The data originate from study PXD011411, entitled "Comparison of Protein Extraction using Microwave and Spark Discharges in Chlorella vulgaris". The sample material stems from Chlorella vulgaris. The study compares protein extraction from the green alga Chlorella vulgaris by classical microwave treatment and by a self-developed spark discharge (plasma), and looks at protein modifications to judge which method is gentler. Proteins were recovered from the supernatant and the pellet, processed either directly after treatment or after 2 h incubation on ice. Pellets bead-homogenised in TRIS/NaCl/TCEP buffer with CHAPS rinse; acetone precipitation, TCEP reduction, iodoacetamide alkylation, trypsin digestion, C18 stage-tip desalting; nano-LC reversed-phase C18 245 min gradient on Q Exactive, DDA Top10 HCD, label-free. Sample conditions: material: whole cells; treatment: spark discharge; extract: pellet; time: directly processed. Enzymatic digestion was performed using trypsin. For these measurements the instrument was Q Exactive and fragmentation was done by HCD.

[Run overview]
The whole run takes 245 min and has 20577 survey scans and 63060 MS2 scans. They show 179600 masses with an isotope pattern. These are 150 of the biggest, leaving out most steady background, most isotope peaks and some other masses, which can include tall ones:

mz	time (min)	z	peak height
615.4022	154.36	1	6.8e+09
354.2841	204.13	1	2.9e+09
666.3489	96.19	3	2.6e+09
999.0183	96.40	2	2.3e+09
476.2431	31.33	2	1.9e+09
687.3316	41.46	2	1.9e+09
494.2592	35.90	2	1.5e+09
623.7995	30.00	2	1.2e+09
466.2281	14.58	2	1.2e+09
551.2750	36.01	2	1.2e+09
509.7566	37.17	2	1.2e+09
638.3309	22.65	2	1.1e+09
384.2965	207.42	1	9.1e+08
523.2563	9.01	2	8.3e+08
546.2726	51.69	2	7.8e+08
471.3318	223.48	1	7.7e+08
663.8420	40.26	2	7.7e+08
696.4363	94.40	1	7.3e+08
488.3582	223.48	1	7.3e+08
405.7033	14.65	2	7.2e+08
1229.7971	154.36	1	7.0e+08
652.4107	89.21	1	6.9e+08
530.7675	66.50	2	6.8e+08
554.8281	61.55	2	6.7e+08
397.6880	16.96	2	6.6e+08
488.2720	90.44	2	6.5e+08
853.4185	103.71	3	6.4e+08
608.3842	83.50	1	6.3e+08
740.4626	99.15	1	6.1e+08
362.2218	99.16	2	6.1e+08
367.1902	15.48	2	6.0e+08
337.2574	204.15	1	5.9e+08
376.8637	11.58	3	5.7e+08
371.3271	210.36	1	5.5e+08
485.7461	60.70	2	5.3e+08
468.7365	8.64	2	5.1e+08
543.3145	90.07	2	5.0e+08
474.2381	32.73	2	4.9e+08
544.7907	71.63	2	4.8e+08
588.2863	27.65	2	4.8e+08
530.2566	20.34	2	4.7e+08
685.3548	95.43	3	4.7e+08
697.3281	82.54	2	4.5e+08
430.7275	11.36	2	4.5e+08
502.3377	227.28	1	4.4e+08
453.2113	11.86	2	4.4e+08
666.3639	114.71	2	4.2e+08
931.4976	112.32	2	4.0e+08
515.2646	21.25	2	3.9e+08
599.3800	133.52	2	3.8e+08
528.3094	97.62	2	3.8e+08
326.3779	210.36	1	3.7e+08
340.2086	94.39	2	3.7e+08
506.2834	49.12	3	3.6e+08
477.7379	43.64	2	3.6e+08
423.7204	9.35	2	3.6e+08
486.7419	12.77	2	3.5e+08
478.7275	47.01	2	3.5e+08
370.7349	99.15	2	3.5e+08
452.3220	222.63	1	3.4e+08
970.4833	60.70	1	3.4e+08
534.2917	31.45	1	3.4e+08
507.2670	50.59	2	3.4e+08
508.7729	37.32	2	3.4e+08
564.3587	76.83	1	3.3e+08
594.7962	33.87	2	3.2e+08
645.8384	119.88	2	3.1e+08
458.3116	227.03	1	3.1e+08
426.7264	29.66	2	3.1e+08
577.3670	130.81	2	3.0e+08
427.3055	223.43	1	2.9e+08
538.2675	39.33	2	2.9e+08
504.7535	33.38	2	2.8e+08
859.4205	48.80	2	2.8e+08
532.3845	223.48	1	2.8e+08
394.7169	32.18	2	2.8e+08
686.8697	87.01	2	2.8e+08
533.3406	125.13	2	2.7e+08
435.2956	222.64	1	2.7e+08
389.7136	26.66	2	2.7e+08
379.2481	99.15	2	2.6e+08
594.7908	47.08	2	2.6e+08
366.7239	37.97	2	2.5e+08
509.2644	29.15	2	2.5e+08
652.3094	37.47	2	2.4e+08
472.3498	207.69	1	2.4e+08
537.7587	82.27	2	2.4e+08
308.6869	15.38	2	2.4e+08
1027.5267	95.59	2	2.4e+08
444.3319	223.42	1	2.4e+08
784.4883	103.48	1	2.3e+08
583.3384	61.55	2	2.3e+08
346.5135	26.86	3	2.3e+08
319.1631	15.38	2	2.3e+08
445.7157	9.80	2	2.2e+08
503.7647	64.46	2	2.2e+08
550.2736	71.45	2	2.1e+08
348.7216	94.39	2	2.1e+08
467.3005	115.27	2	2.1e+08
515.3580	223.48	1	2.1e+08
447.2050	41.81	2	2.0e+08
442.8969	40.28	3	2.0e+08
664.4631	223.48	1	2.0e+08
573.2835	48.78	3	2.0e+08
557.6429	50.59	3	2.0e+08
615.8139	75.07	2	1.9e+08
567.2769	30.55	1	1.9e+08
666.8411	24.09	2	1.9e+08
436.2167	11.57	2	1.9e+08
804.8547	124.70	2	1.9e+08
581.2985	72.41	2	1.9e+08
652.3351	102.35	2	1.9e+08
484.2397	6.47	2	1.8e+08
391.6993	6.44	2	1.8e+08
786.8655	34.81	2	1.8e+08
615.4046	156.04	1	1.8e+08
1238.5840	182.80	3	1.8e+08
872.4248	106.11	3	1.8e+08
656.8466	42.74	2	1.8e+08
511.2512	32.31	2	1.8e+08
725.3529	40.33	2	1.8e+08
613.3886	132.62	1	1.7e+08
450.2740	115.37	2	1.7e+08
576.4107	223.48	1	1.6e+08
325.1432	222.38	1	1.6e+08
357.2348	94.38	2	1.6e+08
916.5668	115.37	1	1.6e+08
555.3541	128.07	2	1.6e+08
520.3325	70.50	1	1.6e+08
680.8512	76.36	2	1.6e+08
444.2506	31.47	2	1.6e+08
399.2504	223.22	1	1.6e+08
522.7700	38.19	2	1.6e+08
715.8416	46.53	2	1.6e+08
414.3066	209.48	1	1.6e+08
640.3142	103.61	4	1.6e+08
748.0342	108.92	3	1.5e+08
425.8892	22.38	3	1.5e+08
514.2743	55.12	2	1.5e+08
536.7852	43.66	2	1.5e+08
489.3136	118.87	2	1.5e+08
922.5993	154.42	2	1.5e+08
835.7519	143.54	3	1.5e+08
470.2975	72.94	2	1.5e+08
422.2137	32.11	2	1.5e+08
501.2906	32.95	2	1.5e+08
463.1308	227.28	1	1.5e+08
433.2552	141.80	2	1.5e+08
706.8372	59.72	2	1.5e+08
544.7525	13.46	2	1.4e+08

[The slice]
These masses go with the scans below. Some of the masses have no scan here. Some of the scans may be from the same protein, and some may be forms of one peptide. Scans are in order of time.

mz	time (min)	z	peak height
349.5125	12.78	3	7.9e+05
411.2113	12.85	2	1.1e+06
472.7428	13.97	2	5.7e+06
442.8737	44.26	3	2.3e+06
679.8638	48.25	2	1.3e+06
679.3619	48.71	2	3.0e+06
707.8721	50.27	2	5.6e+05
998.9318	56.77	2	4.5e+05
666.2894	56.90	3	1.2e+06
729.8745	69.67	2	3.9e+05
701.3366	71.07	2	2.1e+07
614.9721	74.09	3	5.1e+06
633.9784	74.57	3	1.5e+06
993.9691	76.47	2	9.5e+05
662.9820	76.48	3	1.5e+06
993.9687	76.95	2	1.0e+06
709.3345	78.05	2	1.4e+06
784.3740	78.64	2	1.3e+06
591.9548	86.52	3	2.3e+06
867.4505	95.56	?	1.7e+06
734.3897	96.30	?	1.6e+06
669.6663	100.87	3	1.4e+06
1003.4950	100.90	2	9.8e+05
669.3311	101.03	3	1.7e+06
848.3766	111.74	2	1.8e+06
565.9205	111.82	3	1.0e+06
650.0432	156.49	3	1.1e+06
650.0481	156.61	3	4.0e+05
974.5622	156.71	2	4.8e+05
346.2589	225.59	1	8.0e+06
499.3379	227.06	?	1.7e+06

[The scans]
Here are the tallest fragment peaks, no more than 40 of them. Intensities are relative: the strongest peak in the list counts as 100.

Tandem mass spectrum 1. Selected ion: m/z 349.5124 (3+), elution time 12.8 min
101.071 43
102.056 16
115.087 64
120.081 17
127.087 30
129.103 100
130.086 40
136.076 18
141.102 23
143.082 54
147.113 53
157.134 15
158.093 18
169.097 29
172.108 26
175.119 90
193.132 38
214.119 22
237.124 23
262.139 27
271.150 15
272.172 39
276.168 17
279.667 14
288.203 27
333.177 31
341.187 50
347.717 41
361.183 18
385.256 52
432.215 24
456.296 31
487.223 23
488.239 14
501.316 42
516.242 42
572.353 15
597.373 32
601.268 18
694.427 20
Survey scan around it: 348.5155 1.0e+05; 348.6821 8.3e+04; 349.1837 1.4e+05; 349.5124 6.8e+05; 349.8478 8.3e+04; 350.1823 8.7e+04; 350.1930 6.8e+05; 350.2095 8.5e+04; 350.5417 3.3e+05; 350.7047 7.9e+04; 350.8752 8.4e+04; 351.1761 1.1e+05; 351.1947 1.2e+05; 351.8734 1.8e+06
Assigned peaks: y1 = 175.119, y3 = 361.183, y4 = 432.215, b4 = 516.242, y1-17 = 158.093, imm(E) = 102.056
Interpretation: TREEVAADR
Chance of being right: 0.90

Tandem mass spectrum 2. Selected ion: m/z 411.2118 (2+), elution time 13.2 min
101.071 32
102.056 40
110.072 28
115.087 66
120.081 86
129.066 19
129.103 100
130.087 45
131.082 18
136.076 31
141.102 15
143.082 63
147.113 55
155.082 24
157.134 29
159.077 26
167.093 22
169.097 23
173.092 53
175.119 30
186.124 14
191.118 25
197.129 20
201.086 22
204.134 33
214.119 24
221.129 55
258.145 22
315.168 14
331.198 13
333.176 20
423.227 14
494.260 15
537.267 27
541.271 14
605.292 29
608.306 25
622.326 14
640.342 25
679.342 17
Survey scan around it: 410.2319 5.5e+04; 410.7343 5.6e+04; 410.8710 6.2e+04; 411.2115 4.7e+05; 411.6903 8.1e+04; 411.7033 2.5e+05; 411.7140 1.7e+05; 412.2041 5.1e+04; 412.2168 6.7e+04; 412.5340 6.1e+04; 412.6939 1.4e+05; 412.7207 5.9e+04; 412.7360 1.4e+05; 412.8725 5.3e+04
Assigned peaks: y1 = 147.113, y2 = 333.176, y4 = 537.267, y5 = 608.306, y6 = 679.342, b2 = 143.082, b3 = 214.119, y1-18 = 129.103, y1-17 = 130.087, y2-18 = 315.168, a2 = 115.087, a3 = 186.124, imm(F) = 120.081
Interpretation: AAAAGFE[Carbamidomethyl]K
Chance of being right: 0.75

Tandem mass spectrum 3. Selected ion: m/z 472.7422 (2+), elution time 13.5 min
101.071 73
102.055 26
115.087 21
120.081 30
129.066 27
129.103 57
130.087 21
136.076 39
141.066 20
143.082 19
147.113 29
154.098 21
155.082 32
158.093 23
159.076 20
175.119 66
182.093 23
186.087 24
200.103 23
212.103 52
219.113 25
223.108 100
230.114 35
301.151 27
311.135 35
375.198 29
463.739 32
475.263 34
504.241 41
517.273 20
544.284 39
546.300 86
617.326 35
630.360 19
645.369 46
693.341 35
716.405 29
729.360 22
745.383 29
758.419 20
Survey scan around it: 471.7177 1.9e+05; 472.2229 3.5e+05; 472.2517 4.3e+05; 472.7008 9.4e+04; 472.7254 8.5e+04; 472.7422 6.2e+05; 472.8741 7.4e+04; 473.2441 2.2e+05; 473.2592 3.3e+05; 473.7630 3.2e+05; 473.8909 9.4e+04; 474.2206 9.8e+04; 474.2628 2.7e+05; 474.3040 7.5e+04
Assigned peaks: y1 = 175.119, y3 = 375.198, y4 = 504.241, y5 = 617.326, y6 = 745.383, b2 = 200.103, y1-17 = 158.093, b2-18 = 182.093, b3-17 = 311.135, a1 = 101.071, prec-18^2+ = 463.739, imm(E) = 102.055
Interpretation: QAQLEAER
Chance of being right: 0.99

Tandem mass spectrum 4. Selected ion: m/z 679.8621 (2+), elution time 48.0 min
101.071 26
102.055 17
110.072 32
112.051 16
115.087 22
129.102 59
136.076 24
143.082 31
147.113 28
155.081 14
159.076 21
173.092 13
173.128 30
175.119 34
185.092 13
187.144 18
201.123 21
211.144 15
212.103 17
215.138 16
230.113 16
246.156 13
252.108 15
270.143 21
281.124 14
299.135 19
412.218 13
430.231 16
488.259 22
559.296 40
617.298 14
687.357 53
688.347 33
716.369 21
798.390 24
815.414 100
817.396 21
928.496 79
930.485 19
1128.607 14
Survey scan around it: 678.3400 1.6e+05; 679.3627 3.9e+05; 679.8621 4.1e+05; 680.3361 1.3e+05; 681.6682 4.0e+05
Assigned peaks: y1 = 175.119, y2 = 246.156, y4 = 488.259, y5 = 559.296, y6 = 687.357, y7 = 815.414, y8 = 928.496, y10 = 1128.607, b2 = 143.082, b3 = 230.113, b5 = 430.231, y7-17 = 798.390, b3-18 = 212.103, b4-18 = 299.135, b5-18 = 412.218, a2 = 115.087, int. AS = 159.076, int. SL-28 = 173.128, int. SL = 201.123, imm(Q) = 101.071
Interpretation: AASSLLQQANQAR as its M+1 isotope
Chance of being right: 0.99

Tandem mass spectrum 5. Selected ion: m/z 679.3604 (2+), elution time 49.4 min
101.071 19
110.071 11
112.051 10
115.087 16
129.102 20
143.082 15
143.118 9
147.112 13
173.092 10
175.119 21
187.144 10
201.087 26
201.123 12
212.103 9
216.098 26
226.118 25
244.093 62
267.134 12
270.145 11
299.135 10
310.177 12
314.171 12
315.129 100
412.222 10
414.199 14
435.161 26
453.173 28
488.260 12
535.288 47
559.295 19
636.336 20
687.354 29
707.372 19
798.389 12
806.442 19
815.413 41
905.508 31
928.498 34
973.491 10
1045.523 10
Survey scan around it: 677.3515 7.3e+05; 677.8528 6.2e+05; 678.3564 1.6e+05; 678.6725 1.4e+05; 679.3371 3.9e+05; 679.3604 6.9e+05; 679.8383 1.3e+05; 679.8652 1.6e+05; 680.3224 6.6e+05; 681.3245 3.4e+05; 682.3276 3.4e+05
Assigned peaks: y1 = 175.119, y4 = 488.260, y5 = 559.295, y6 = 687.354, y7 = 815.413, y8 = 928.498, b2 = 143.082, y7-17 = 798.389, b3-18 = 212.103, b4-18 = 299.135, b5-18 = 412.222, a2 = 115.087, imm(Q) = 101.071
Interpretation: AASSLLQQANQAR
Chance of being right: 0.99

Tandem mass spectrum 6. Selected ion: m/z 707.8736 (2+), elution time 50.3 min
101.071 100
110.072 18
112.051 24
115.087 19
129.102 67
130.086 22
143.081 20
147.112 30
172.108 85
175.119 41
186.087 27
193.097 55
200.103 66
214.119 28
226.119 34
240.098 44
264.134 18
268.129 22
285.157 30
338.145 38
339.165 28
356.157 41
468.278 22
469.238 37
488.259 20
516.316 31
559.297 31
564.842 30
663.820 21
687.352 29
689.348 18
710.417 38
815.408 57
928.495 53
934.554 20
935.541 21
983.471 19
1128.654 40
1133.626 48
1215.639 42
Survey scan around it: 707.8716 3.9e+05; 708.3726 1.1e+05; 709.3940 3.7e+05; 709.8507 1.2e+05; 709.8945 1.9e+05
Compared with scan 5, the neutral mass is about 57.03 Da heavier. Shared peaks include scan 5's y1, y4, y5, y6, y7 and y8. Moved by the same mass: that scan's b2 to 200.103.
Assigned peaks: y1 = 175.119, y4 = 488.259, y5 = 559.297, y6 = 687.352, y7 = 815.408, y8 = 928.495, y11 = 1215.639, b2 = 200.103, b4-18 = 356.157, b5-18 = 469.238, a1 = 101.071, a2 = 172.108, int. AN = 186.087
Interpretation: [Carbamidomethyl]-AASSLLQQANQAR
Chance of being right: 0.70

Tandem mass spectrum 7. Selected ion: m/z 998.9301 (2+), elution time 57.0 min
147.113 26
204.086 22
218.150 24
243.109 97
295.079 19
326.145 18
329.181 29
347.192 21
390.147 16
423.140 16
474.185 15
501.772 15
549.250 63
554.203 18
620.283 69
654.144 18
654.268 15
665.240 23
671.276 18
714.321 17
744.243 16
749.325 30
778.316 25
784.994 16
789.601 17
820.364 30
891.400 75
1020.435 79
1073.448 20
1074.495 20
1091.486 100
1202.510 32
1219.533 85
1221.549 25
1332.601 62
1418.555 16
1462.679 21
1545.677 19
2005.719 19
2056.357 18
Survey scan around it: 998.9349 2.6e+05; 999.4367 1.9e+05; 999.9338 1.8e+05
Assigned peaks: y1 = 147.113, y2 = 218.150, y3 = 347.192, y5 = 549.250, y6 = 620.283, y7 = 749.325, y8 = 820.364, y9 = 891.400, y10 = 1020.435, y11 = 1091.486, y12 = 1219.533, y13 = 1332.601, b2 = 243.109, b3 = 390.147, b5 = 665.240, b6 = 778.316, y3-18 = 329.181, y12-17 = 1202.510, b3-64 = 326.145, b6-64 = 714.321, int. M[Oxidation]M[Oxidation] = 295.079
Interpretation: NQM[Oxidation]M[Oxidation]QLQAEAAEASDEAK
Chance of being right: 0.99

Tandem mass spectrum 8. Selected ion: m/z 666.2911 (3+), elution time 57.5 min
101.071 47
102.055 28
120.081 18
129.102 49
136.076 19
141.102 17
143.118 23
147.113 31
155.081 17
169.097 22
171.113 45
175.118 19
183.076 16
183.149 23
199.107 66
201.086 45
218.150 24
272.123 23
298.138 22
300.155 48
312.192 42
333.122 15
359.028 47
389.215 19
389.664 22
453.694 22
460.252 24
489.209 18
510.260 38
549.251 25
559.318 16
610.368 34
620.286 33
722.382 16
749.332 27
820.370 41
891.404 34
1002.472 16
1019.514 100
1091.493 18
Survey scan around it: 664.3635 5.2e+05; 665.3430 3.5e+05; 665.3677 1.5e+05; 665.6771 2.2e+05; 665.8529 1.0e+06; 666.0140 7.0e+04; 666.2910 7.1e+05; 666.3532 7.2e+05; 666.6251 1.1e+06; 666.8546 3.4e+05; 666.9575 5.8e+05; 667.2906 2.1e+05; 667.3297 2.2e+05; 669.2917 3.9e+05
The same neutral mass as scan 7, in a different charge state. Recurring here: scan 7's y1, y2, y5, y6, y7, y8, y9 and y11.
Assigned peaks: y1 = 147.113, y2 = 218.150, y5 = 549.251, y6 = 620.286, y7 = 749.332, y8 = 820.370, y9 = 891.404, y11 = 1091.493, y1-18 = 129.102, imm(Q) = 101.071, imm(E) = 102.055
Interpretation: NQM[Oxidation]M[Oxidation]QLQAEAAEASDEAK
Chance of being right: 0.90
Looks chimeric with: TPLPAEYVANQK (2+), giving b2 = 199.107, b3 = 312.192, y3 = 389.215, y4 = 460.252, y5 = 559.318, y6 = 722.382, y9 = 1019.514

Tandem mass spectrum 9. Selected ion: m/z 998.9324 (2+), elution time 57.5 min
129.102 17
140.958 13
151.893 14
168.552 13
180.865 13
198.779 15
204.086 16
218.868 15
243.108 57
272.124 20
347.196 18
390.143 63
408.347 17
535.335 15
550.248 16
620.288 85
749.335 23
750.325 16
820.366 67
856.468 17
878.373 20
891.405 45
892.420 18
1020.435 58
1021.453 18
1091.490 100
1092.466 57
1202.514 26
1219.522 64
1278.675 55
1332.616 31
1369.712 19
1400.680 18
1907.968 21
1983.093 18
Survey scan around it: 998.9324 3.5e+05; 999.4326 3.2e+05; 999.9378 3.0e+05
Same neutral mass as scan 8, in a different charge state and at about the same time. Recurring here: that scan's y6, y7, y8, y9 and y11.
Assigned peaks: y3 = 347.196, y6 = 620.288, y7 = 749.335, y8 = 820.366, y9 = 891.405, y10 = 1020.435, y11 = 1091.490, y12 = 1219.522, y13 = 1332.616, b2 = 243.108, b3 = 390.143, y1-18 = 129.102, y12-17 = 1202.514, int. AEA = 272.124
Interpretation: NQM[Oxidation]M[Oxidation]QLQAEAAEASDEAK
Chance of being right: 0.99

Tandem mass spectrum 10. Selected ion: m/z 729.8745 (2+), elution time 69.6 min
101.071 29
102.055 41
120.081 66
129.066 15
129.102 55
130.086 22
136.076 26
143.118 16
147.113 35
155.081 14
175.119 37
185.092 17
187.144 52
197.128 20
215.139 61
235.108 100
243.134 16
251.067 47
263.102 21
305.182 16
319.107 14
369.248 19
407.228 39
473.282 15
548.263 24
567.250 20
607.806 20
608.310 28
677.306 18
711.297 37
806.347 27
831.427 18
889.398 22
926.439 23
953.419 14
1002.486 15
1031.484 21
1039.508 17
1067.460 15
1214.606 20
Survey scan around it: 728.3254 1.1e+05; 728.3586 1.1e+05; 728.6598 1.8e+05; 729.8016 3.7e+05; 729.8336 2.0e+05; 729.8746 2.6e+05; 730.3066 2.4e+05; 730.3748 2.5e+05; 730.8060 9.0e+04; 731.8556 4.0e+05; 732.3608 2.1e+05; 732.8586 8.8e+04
Assigned peaks: y1 = 175.119, y7 = 889.398, y8 = 1002.486, b2 = 215.139, b2-18 = 197.128, a2 = 187.144, imm(Q) = 101.071, imm(E) = 102.055
Interpretation: TLLEIQQEEAER
Chance of being right: 0.90

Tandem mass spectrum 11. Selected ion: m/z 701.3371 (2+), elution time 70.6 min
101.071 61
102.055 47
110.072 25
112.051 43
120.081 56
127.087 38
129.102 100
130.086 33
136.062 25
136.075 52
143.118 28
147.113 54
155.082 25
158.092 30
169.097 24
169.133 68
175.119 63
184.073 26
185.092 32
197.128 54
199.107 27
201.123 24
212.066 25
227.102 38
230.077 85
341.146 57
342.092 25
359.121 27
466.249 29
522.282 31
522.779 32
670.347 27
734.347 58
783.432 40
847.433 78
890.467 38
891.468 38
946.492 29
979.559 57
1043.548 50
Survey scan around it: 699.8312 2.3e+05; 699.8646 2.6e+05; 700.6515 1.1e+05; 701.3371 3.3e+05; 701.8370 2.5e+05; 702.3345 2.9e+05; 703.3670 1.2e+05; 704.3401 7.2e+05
Assigned peaks: y6 = 734.347, y7 = 847.433, y8 = 946.492, y9 = 1043.548, y9^2+ = 522.282, b2 = 230.077, b3 = 359.121, y6-64 = 670.347, y7-64 = 783.432, y9-64 = 979.559, b2-18 = 212.066, b3-17 = 342.092, int. NEP = 341.146, imm(E) = 102.055, y9^2+ iso1 = 522.779
Interpretation: DNEPVLSM[Oxidation]RPLD
Chance of being right: 0.90

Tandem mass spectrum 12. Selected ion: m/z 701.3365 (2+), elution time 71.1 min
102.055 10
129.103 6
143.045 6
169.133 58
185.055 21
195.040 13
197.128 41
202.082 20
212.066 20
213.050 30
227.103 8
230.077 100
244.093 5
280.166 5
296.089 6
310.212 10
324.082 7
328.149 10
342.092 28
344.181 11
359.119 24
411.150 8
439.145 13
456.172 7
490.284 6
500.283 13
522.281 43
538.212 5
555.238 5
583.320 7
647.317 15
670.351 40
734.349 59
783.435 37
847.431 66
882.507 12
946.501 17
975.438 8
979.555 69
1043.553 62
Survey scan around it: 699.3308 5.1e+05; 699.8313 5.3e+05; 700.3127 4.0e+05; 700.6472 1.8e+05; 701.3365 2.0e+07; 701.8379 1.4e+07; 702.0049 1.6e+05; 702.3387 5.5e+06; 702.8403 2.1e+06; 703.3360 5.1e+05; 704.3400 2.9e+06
Same precursor as scan 11. The peaks in common include scan 11's b2, b3, y6, y7, y8, y9 and y9^2+.
Assigned peaks: y3 = 344.181, y4 = 500.283, y5 = 647.317, y6 = 734.349, y7 = 847.431, y8 = 946.501, y9 = 1043.553, y9^2+ = 522.281, b2 = 230.077, b3 = 359.119, b4 = 456.172, b5 = 555.238, y5-64 = 583.320, y6-64 = 670.351, y7-64 = 783.435, y8-64 = 882.507, y9-64 = 979.555, y9-64^2+ = 490.284, b2-18 = 212.066, b2-17 = 213.050, b3-17 = 342.092, b4-17 = 439.145, b5-17 = 538.212, a2 = 202.082, int. PV-28 = 169.133, int. PV = 197.128, int. EP = 227.103, int. NE = 244.093, int. PVL = 310.212, imm(E) = 102.055
Interpretation: DNEPVLSM[Oxidation]RPLD
Chance of being right: 0.99

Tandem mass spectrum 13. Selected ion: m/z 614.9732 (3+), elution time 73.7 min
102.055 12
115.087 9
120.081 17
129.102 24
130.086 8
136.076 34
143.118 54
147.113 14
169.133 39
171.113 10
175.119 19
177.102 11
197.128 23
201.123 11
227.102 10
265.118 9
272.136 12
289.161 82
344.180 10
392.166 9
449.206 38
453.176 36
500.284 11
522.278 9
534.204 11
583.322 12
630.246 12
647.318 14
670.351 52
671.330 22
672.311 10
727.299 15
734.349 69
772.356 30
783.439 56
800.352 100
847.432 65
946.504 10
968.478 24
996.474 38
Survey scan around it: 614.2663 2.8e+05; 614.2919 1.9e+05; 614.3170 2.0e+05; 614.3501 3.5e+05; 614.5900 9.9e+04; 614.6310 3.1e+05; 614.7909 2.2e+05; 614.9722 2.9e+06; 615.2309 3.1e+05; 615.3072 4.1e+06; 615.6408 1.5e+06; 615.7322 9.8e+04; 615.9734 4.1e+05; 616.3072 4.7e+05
Compared with scan 11, the neutral mass is about 441.24 Da heavier. Recurring here: scan 11's y6, y7, y8 and y9^2+. Shifted by that mass: scan 11's b3 to 800.352 (b7 here).
Assigned peaks: y3 = 344.180, y4 = 500.284, y5 = 647.318, y6 = 734.349, y7 = 847.432, y8 = 946.504, y9^2+ = 522.278, b2 = 171.113, b7 = 800.352, b8^2+ = 449.206, b9 = 996.474, b12^2+ = 672.311, y5-64 = 583.322, y6-64 = 670.351, y7-64 = 783.439, b7-17^2+ = 392.166, a2 = 143.118, a7 = 772.356, a9 = 968.478, int. PV-28 = 169.133, int. PV = 197.128, int. LS = 201.123, int. EP = 227.102, int. DR = 272.136, imm(E) = 102.055
Interpretation: GIDRDNEPVLSM[Oxidation]RPLD
Chance of being right: 0.99

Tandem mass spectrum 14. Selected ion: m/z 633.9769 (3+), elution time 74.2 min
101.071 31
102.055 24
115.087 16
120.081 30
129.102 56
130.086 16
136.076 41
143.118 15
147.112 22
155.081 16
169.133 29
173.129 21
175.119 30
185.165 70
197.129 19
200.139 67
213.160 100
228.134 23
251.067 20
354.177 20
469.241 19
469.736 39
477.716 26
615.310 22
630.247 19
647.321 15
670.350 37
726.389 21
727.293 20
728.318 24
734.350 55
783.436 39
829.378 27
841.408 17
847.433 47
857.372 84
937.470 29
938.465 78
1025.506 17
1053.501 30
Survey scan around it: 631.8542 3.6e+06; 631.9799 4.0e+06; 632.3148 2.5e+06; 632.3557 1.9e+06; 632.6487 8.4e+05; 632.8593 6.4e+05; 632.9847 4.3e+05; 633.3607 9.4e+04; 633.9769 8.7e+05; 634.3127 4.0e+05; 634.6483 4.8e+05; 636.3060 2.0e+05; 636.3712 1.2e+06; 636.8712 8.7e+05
Assigned peaks: y5 = 647.321, y6 = 734.350, y7 = 847.433, b2 = 228.134, b7 = 857.372, b8^2+ = 477.716, b9 = 1053.501, y6-64 = 670.350, y7-64 = 783.436, a2 = 200.139, a7 = 829.378, a9 = 1025.506, imm(E) = 102.055
Interpretation: [Carbamidomethyl]-GIDRDNEPVLSM[Oxidation]RPLD
Chance of being right: 0.35

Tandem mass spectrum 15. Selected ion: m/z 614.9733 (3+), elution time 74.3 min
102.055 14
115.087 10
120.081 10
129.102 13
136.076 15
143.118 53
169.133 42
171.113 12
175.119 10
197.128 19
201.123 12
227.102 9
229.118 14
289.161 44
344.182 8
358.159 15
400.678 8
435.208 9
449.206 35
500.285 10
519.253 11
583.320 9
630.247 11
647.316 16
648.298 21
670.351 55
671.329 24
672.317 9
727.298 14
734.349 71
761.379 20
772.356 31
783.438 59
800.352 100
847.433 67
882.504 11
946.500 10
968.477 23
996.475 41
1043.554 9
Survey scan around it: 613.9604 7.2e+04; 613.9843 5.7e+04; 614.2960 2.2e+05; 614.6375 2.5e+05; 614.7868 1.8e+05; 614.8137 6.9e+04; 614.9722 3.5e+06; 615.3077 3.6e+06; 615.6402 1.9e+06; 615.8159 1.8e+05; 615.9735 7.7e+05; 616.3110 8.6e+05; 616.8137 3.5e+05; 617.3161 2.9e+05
The same precursor as scan 13. The peaks in common include that scan's b9, b12^2+, y3, y4, y5, y6, y7 and y8.
Assigned peaks: y3 = 344.182, y4 = 500.285, y5 = 647.316, y6 = 734.349, y7 = 847.433, y8 = 946.500, y9 = 1043.554, b2 = 171.113, b7 = 800.352, b7^2+ = 400.678, b8^2+ = 449.206, b9 = 996.475, b12^2+ = 672.317, y2-18 = 229.118, y5-64 = 583.320, y6-64 = 670.351, y7-64 = 783.438, y8-64 = 882.504, a2 = 143.118, a7 = 772.356, a9 = 968.477, int. PV-28 = 169.133, int. PV = 197.128, int. LS = 201.123, int. EP = 227.102, imm(E) = 102.055
Interpretation: GIDRDNEPVLSM[Oxidation]RPLD
Chance of being right: 0.99

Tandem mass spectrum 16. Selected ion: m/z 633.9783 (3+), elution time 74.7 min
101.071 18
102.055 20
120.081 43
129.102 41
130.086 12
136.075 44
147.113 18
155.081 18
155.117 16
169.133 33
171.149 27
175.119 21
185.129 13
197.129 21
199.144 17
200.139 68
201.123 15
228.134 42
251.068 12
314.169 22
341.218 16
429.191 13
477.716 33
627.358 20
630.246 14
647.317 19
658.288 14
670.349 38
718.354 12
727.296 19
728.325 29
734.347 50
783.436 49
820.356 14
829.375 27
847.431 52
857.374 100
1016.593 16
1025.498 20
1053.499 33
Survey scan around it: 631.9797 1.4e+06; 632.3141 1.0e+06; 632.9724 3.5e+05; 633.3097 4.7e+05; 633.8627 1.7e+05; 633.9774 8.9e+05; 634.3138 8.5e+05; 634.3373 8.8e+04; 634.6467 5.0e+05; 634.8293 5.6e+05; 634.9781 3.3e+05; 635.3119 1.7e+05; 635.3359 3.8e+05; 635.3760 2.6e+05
Assigned peaks: y5 = 647.317, y6 = 734.347, y7 = 847.431, b2 = 228.134, b6 = 728.325, b7 = 857.374, b7^2+ = 429.191, b8^2+ = 477.716, b9 = 1053.499, y6-64 = 670.349, y7-64 = 783.436, a2 = 200.139, a7 = 829.375, a9 = 1025.498, imm(E) = 102.055
Interpretation: [Carbamidomethyl]-GIDRDNEPVLSM[Oxidation]RPLD
Chance of being right: 0.35

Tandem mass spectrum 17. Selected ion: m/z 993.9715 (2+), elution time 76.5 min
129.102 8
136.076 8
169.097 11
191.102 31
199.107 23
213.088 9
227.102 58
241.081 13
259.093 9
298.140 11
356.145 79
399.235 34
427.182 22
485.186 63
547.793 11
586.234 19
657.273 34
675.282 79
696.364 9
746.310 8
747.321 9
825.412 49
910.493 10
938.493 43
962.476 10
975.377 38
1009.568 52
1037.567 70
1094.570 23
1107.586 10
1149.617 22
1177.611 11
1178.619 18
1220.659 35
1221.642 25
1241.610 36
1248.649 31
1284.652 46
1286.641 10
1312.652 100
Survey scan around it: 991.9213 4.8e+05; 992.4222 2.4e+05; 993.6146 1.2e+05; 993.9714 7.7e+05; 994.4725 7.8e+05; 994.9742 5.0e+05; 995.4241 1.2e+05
Assigned peaks: y2 = 191.102, y6 = 675.282, y7 = 746.310, b3 = 399.235, b6 = 696.364, b7 = 825.412, b8 = 938.493, b9 = 1037.567, b10 = 1094.570, b10^2+ = 547.793, b11 = 1241.610, b12 = 1312.652, y6-18 = 657.273, b11-64 = 1177.611, b12-64 = 1248.649, a8 = 910.493, a9 = 1009.568, a12 = 1284.652, int. PA = 169.097, int. PE-28 = 199.107, int. PE = 227.102, int. EE-18 = 241.081, int. EE = 259.093, int. PAE = 298.140, int. PEE = 356.145, int. PAEE = 427.182, int. PEEE = 485.186, int. PEEET = 586.234
Interpretation: IERPAEEIVGM[Oxidation]APEEETA
Chance of being right: 0.99

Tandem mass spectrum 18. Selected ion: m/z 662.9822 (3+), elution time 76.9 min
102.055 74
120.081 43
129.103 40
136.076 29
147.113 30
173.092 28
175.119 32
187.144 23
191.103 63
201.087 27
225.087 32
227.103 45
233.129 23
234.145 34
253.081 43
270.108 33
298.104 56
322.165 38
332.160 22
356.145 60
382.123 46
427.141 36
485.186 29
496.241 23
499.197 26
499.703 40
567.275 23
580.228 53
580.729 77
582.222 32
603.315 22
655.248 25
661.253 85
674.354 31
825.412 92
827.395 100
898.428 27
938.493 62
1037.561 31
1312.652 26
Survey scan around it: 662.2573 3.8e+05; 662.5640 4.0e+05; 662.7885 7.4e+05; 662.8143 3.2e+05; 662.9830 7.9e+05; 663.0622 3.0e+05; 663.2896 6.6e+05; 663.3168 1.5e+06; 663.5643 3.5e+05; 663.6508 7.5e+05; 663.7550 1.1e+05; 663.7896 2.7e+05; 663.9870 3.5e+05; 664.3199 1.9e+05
Same neutral mass as scan 17, in a different charge state and at about the same time. Recurring here: scan 17's b7, b8, b9, b12 and y2.
Assigned peaks: y2 = 191.103, b7 = 825.412, b8 = 938.493, b9 = 1037.561, b12 = 1312.652, y2-18 = 173.092, imm(E) = 102.055
Interpretation: IERPAEEIVGM[Oxidation]APEEETA
Chance of being right: 0.90

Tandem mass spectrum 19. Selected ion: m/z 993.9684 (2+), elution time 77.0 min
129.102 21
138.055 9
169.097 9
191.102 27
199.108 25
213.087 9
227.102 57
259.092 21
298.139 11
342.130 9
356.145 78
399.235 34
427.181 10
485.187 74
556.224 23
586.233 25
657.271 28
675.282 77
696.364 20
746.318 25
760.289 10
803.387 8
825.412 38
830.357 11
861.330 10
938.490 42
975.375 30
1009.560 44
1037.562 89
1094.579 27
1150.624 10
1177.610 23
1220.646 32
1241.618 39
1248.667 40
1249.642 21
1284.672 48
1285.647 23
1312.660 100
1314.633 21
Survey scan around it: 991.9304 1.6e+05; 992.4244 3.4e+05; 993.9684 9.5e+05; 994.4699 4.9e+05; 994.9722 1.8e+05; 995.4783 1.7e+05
The same neutral mass as scan 18, in a different charge state and at about the same time. Recurring here: that scan's b7, b8, b9, b12 and y2.
Assigned peaks: y2 = 191.102, y6 = 675.282, y7 = 746.318, b3 = 399.235, b6 = 696.364, b7 = 825.412, b8 = 938.490, b9 = 1037.562, b10 = 1094.579, b11 = 1241.618, b12 = 1312.660, y6-18 = 657.271, a9 = 1009.560, int. PA = 169.097, int. PE-28 = 199.108, int. PE = 227.102, int. EE = 259.092, int. PAE = 298.139, int. PEE = 356.145, int. PAEE = 427.181, int. PEEE = 485.187, int. PEEET = 586.233
Interpretation: IERPAEEIVGM[Oxidation]APEEETA
Chance of being right: 0.99

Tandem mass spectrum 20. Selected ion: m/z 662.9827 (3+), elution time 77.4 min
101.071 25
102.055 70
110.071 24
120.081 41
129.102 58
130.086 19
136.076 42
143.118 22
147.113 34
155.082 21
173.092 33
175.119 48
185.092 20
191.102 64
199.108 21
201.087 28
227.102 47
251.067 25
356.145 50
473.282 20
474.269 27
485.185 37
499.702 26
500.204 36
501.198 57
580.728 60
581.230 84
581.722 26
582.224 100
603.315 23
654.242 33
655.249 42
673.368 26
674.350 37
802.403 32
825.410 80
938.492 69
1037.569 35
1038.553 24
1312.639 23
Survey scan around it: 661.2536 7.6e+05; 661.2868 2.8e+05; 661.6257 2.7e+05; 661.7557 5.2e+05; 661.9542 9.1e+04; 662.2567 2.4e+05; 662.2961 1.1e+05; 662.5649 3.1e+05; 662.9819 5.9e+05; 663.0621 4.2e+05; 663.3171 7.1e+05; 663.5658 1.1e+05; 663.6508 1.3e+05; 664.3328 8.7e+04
Same precursor as scan 18. The peaks in common include that scan's b7, b8, b9, b12 and y2.
Assigned peaks: y2 = 191.102, b7 = 825.410, b8 = 938.492, b9 = 1037.569, b12 = 1312.639, y2-18 = 173.092, imm(E) = 102.055
Interpretation: IERPAEEIVGM[Oxidation]APEEETA
Chance of being right: 0.90

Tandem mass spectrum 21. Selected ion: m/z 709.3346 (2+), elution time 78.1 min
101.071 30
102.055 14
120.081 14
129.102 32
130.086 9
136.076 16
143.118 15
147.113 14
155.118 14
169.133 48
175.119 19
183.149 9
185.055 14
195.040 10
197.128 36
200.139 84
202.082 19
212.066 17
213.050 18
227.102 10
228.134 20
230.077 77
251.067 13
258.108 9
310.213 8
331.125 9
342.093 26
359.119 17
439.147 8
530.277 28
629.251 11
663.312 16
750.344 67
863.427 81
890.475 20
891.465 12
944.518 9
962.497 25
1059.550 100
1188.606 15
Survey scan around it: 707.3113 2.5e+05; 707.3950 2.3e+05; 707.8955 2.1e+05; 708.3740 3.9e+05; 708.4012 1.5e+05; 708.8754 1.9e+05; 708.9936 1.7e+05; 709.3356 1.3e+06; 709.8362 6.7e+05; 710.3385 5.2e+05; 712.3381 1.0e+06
Against scan 11, this peptide measures about 16.00 Da heavier. The peaks in common include that scan's b2 and b3. Moved by the same mass, divided by the ion's charge: that scan's y6 to 750.344, y7 to 863.427, y8 to 962.497, y9 to 1059.550, y9^2+ to 530.277.
Assigned peaks: y5 = 663.312, y6 = 750.344, y7 = 863.427, y8 = 962.497, y9 = 1059.550, y9^2+ = 530.277, b2 = 230.077, b3 = 359.119, b2-18 = 212.066, b2-17 = 213.050, b3-17 = 342.093, b4-17 = 439.147, a2 = 202.082, a3 = 331.125, int. PV-28 = 169.133, int. PV = 197.128, int. EP = 227.102, int. SM[Dioxidation] = 251.067, int. PVL = 310.213, imm(E) = 102.055
Interpretation: DNEPVLSM[Dioxidation]RPLD
Chance of being right: 0.85

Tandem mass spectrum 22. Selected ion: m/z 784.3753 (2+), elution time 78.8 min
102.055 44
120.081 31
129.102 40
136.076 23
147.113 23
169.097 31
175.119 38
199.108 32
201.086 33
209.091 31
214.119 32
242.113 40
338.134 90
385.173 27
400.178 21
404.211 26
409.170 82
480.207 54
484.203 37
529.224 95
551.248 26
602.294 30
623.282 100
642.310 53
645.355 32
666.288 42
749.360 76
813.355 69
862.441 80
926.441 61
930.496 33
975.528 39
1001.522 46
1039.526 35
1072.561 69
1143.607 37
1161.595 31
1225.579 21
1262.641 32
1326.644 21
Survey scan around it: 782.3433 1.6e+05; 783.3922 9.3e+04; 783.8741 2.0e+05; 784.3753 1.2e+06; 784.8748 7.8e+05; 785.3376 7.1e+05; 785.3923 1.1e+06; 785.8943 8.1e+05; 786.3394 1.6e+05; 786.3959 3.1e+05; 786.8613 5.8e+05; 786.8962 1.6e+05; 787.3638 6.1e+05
Assigned peaks: y1 = 175.119, y6 = 666.288, y7 = 813.355, y8 = 926.441, y9 = 1039.526, y11 = 1225.579, y12 = 1326.644, b2 = 242.113, b4 = 400.178, b5 = 529.224, b6 = 642.310, y7-64 = 749.360, y8-64 = 862.441, y9-64 = 975.528, y11-64 = 1161.595, y12-64 = 1262.641, a2 = 214.119, int. PTGE = 385.173, imm(E) = 102.055, imm(F) = 120.081
Interpretation: [Carbamidomethyl]-SPTGEIIFGGETM[Oxidation]R
Chance of being right: 0.70

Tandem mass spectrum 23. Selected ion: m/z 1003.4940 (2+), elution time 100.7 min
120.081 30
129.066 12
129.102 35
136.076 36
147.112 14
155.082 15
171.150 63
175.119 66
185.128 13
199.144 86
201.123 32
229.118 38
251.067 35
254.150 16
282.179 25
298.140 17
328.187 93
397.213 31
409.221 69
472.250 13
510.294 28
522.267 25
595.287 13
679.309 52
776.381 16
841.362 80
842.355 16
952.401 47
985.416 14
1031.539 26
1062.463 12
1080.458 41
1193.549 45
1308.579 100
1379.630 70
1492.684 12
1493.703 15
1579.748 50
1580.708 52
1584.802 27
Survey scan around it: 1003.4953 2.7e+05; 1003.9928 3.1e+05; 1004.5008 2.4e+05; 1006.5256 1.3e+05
Assigned peaks: y1 = 175.119, y3 = 409.221, y5 = 595.287, y8 = 952.401, y9 = 1080.458, y10 = 1193.549, y11 = 1308.579, y12 = 1379.630, y13 = 1492.684, y14 = 1579.748, b2 = 199.144, b3 = 328.187, y9-18 = 1062.463, a2 = 171.150, int. LA = 185.128, int. SL = 201.123, int. VE = 229.118, imm(Y) = 136.076
Interpretation: VVEVSLADLQNNEADAYR
Chance of being right: 0.99

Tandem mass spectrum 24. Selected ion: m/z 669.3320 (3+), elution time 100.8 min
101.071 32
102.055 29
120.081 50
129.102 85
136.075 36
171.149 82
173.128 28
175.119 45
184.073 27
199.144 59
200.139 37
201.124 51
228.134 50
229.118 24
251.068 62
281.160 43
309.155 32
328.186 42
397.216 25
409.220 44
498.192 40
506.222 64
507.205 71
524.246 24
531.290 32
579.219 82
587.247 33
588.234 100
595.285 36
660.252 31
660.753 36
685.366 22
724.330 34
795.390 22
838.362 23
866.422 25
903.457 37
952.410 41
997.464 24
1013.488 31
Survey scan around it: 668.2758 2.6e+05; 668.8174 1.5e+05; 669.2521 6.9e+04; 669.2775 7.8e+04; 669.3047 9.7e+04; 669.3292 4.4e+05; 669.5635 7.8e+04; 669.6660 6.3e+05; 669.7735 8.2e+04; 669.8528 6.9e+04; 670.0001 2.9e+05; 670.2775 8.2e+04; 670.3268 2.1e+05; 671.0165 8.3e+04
The same neutral mass as scan 23, at another charge and at about the same time. The peaks in common include scan 23's b2, b3, y1, y3, y5 and y8.
Assigned peaks: y1 = 175.119, y3 = 409.220, y4 = 524.246, y5 = 595.285, y6 = 724.330, y7 = 838.362, y8 = 952.410, b2 = 199.144, b3 = 328.186, a2 = 171.149, imm(Q) = 101.071, imm(E) = 102.055, imm(Y) = 136.075
Interpretation: VVEVSLADLQNNEADAYR
Chance of being right: 0.99

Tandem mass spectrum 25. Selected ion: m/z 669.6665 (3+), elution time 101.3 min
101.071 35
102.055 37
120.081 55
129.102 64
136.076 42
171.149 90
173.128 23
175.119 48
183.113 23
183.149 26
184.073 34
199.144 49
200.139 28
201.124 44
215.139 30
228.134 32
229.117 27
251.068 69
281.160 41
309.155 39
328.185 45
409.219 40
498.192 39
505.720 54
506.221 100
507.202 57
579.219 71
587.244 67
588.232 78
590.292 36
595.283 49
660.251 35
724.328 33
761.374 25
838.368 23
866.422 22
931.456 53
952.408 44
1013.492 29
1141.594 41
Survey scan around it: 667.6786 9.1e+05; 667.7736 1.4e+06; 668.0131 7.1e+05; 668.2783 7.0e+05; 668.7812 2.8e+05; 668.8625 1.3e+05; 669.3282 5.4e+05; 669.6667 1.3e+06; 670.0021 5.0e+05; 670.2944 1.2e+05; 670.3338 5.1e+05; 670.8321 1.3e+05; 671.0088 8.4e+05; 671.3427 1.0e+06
Assigned peaks: y1 = 175.119, y3 = 409.219, y5 = 595.283, y6 = 724.328, y7 = 838.368, y8 = 952.408, b2 = 199.144, b3 = 328.185, a2 = 171.149, imm(Q) = 101.071, imm(E) = 102.055, imm(Y) = 136.076
Interpretation: VVEVSLADLQNNEADAYR as its M+1 isotope
Chance of being right: 0.90

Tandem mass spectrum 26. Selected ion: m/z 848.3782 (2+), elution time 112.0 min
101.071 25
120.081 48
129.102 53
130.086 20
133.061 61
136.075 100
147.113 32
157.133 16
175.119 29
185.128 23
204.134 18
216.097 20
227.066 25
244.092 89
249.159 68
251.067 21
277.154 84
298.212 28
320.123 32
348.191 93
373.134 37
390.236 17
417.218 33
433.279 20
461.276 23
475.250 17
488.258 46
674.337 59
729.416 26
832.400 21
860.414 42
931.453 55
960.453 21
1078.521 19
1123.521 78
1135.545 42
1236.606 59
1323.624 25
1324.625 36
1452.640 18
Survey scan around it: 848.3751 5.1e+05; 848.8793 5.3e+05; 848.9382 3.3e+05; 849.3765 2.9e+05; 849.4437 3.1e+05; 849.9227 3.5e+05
Assigned peaks: y1 = 175.119, y4 = 417.218, y5 = 488.258, y6 = 674.337, y7 = 860.414, y8 = 931.453, y9 = 1078.521, y10 = 1135.545, y12 = 1323.624, b2 = 244.092, b3 = 373.134, b2-17 = 227.066, a2 = 216.097, imm(Q) = 101.071, imm(F) = 120.081, y12 iso1 = 1324.625
Interpretation: DQESTGFAWWAGNAR
Chance of being right: 0.99

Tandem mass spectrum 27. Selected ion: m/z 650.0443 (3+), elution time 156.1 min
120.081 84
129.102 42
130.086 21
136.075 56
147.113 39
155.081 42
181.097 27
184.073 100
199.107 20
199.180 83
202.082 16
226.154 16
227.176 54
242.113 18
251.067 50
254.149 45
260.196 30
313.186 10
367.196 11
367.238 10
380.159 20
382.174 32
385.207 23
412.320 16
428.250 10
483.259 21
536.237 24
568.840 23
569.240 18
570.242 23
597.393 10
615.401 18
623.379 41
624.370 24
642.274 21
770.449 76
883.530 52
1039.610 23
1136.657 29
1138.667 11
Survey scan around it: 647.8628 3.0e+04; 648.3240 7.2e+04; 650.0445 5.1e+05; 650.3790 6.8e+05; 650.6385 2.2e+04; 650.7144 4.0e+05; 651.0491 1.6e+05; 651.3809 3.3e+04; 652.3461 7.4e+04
Assigned peaks: y1 = 147.113, y2 = 260.196, y5 = 623.379, y6 = 770.449, y7 = 883.530, y9 = 1039.610, y10 = 1136.657, y10^2+ = 568.840, b2 = 227.176, b4 = 428.250, y1-18 = 129.102, y1-17 = 130.086, a2 = 199.180, int. PG = 155.081, int. PT-18 = 181.097, int. SN-18 = 184.073, int. PT = 199.107, int. SN = 202.082, int. SPG = 242.113, int. PGV = 254.149, int. PTVS = 385.207, imm(F) = 120.081, imm(Y) = 136.075
Interpretation: IISNPTVSPGVIFSYILK
Chance of being right: 0.99

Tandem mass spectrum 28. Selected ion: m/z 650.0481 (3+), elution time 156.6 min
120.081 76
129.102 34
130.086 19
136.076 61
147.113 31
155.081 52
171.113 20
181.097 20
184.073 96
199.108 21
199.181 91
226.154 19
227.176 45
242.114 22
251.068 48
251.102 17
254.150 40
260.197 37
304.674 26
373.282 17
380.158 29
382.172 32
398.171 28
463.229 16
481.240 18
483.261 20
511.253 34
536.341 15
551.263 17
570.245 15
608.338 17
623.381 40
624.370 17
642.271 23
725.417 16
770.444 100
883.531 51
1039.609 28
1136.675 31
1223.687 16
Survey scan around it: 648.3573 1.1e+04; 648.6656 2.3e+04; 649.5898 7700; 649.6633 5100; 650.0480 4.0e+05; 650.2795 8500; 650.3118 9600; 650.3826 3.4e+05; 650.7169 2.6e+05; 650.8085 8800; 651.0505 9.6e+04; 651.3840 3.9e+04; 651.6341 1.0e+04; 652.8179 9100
Same precursor as scan 27. Shared peaks include that scan's b2, y1, y2, y5, y6, y7, y9 and y10.
Assigned peaks: y1 = 147.113, y2 = 260.197, y3 = 373.282, y4 = 536.341, y5 = 623.381, y6 = 770.444, y7 = 883.531, y9 = 1039.609, y10 = 1136.675, y11 = 1223.687, b2 = 227.176, b7 = 725.417, y1-18 = 129.102, y1-17 = 130.086, b6-18 = 608.338, a2 = 199.181, int. PG = 155.081, int. PT-28 = 171.113, int. PT-18 = 181.097, int. PT = 199.108, int. SPG = 242.114, int. SY = 251.102, int. PGV = 254.150, int. FSY-18 = 380.158, int. FSY = 398.171, int. IFSY = 511.253, imm(F) = 120.081, imm(Y) = 136.076
Interpretation: IISNPTVSPGVIFSYILK
Chance of being right: 0.90

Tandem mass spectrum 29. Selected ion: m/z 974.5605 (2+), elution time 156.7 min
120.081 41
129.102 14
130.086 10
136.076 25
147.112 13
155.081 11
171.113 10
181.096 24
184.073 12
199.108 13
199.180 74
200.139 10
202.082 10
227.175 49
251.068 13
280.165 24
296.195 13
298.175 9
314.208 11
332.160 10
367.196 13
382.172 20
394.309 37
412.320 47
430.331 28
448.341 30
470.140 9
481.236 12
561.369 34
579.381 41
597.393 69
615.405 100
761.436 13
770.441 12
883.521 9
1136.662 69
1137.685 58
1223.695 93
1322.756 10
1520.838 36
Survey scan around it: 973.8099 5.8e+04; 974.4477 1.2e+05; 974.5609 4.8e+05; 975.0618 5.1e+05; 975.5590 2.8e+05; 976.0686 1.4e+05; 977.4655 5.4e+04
Same neutral mass as scan 27, at another charge. Shared peaks include scan 27's b2, y1, y6, y7 and y10.
Assigned peaks: y1 = 147.112, y6 = 770.441, y7 = 883.521, y10 = 1136.662, y11 = 1223.695, y12 = 1322.756, y14 = 1520.838, b2 = 227.175, b3 = 314.208, y1-18 = 129.102, y1-17 = 130.086, b3-18 = 296.195, a2 = 199.180, int. PTV-18 = 280.165, int. PTV = 298.175, imm(F) = 120.081, imm(Y) = 136.076
Interpretation: IISNPTVSPGVIFSYILK
Chance of being right: 0.90

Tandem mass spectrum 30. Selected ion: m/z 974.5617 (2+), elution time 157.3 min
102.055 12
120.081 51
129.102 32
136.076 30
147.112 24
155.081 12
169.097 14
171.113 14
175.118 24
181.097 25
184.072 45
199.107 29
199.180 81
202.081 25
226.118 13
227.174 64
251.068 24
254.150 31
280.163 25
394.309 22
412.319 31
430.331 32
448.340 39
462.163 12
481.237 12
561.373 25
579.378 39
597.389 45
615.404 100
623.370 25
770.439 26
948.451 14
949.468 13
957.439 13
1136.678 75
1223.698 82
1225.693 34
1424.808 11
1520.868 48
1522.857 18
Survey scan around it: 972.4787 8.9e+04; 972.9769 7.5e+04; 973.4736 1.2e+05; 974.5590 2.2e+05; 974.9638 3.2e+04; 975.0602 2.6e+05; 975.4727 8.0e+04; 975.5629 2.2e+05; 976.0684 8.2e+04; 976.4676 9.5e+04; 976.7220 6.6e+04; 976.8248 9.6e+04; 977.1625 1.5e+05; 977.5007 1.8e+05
Same neutral mass as scan 27, in a different charge state. Shared peaks include that scan's b2, y1, y5, y6 and y10.
Assigned peaks: y1 = 147.112, y5 = 623.370, y6 = 770.439, y10 = 1136.678, y11 = 1223.698, y14 = 1520.868, b2 = 227.174, y1-18 = 129.102, a2 = 199.180, int. PGV = 254.150, imm(F) = 120.081, imm(Y) = 136.076
Interpretation: IISNPTVSPGVIFSYILK
Chance of being right: 0.90

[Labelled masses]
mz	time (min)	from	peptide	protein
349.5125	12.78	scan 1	TREEVAADR	Plastid lipid-associated protein/fibrillin conserved domain-containing protein (A0A9D4U057)
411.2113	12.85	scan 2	AAAAGFE[Carbamidomethyl]K (uncertain)	psbC, if the peptide is right
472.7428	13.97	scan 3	QAQLEAER	Plastid lipid-associated protein/fibrillin conserved domain-containing protein (A0A9D4U057)
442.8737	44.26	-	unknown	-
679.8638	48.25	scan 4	AASSLLQQANQAR as its M+1 isotope	Plastid lipid-associated protein/fibrillin conserved domain-containing protein (A0A9D4U057)
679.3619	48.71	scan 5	AASSLLQQANQAR	Plastid lipid-associated protein/fibrillin conserved domain-containing protein (A0A9D4U057)
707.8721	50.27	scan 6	[Carbamidomethyl]-AASSLLQQANQAR (uncertain)	Plastid lipid-associated protein/fibrillin conserved domain-containing protein (A0A9D4U057), if the peptide is right
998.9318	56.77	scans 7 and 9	NQM[Oxidation]M[Oxidation]QLQAEAAEASDEAK	Plastid lipid-associated protein/fibrillin conserved domain-containing protein (A0A9D4U057)
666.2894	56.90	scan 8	NQM[Oxidation]M[Oxidation]QLQAEAAEASDEAK	Plastid lipid-associated protein/fibrillin conserved domain-containing protein (A0A9D4U057)
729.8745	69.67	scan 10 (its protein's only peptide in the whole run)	TLLEIQQEEAER	GYF domain-containing protein (A0A9D4Z1Q2) (rests on one peptide)
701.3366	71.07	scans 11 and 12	DNEPVLSM[Oxidation]RPLD	psbC
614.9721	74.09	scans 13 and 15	GIDRDNEPVLSM[Oxidation]RPLD	psbC
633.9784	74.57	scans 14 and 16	[Carbamidomethyl]-GIDRDNEPVLSM[Oxidation]RPLD (only a guess)	psbC, if the peptide is right
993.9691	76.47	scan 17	IERPAEEIVGM[Oxidation]APEEETA	Small ribosomal subunit protein eS1 (A0A9D4TR91)
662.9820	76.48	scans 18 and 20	IERPAEEIVGM[Oxidation]APEEETA	Small ribosomal subunit protein eS1 (A0A9D4TR91)
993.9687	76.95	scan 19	IERPAEEIVGM[Oxidation]APEEETA	Small ribosomal subunit protein eS1 (A0A9D4TR91)
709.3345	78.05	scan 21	DNEPVLSM[Dioxidation]RPLD	psbC
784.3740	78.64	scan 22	[Carbamidomethyl]-SPTGEIIFGGETM[Oxidation]R (uncertain)	psbC, if the peptide is right
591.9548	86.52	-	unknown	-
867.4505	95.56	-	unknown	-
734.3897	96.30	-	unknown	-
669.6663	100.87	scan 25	VVEVSLADLQNNEADAYR as its M+1 isotope	Small ribosomal subunit protein eS1 (A0A9D4TR91)
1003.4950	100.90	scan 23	VVEVSLADLQNNEADAYR	Small ribosomal subunit protein eS1 (A0A9D4TR91)
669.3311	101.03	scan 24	VVEVSLADLQNNEADAYR	Small ribosomal subunit protein eS1 (A0A9D4TR91)
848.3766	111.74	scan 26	DQESTGFAWWAGNAR	psbC
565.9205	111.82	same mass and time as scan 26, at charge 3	DQESTGFAWWAGNAR	psbC
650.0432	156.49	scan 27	IISNPTVSPGVIFSYILK	psbC
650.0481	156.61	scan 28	IISNPTVSPGVIFSYILK	psbC
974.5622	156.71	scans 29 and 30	IISNPTVSPGVIFSYILK	psbC
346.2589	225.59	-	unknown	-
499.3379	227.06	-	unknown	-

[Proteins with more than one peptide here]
- Scans 1, 3, 4, 5, 7, 8 and 9: 4 peptides of Plastid lipid-associated protein/fibrillin conserved domain-containing protein (D9Q98_001022, A0A9D4U057). These scans cover residues 315-323, 356-363, 375-392 and 404-416 of its 464 residues. Scan 6 may belong here too.
- Scans 11, 12, 13, 15, 21, 26, 27, 28, 29 and 30: 4 peptides of Photosystem II CP43 reaction center protein (psbC, P56308). These scans cover residues 27-41, 198-215 and 458-473 of its 473 residues. Scans 2, 14, 16 and 22 may belong here too.
- Scans 17, 18, 19, 20, 23, 24 and 25: 2 peptides of Small ribosomal subunit protein eS1 (D9Q98_004593, A0A9D4TR91). These scans cover residues 83-100 and 266-283 of its 283 residues.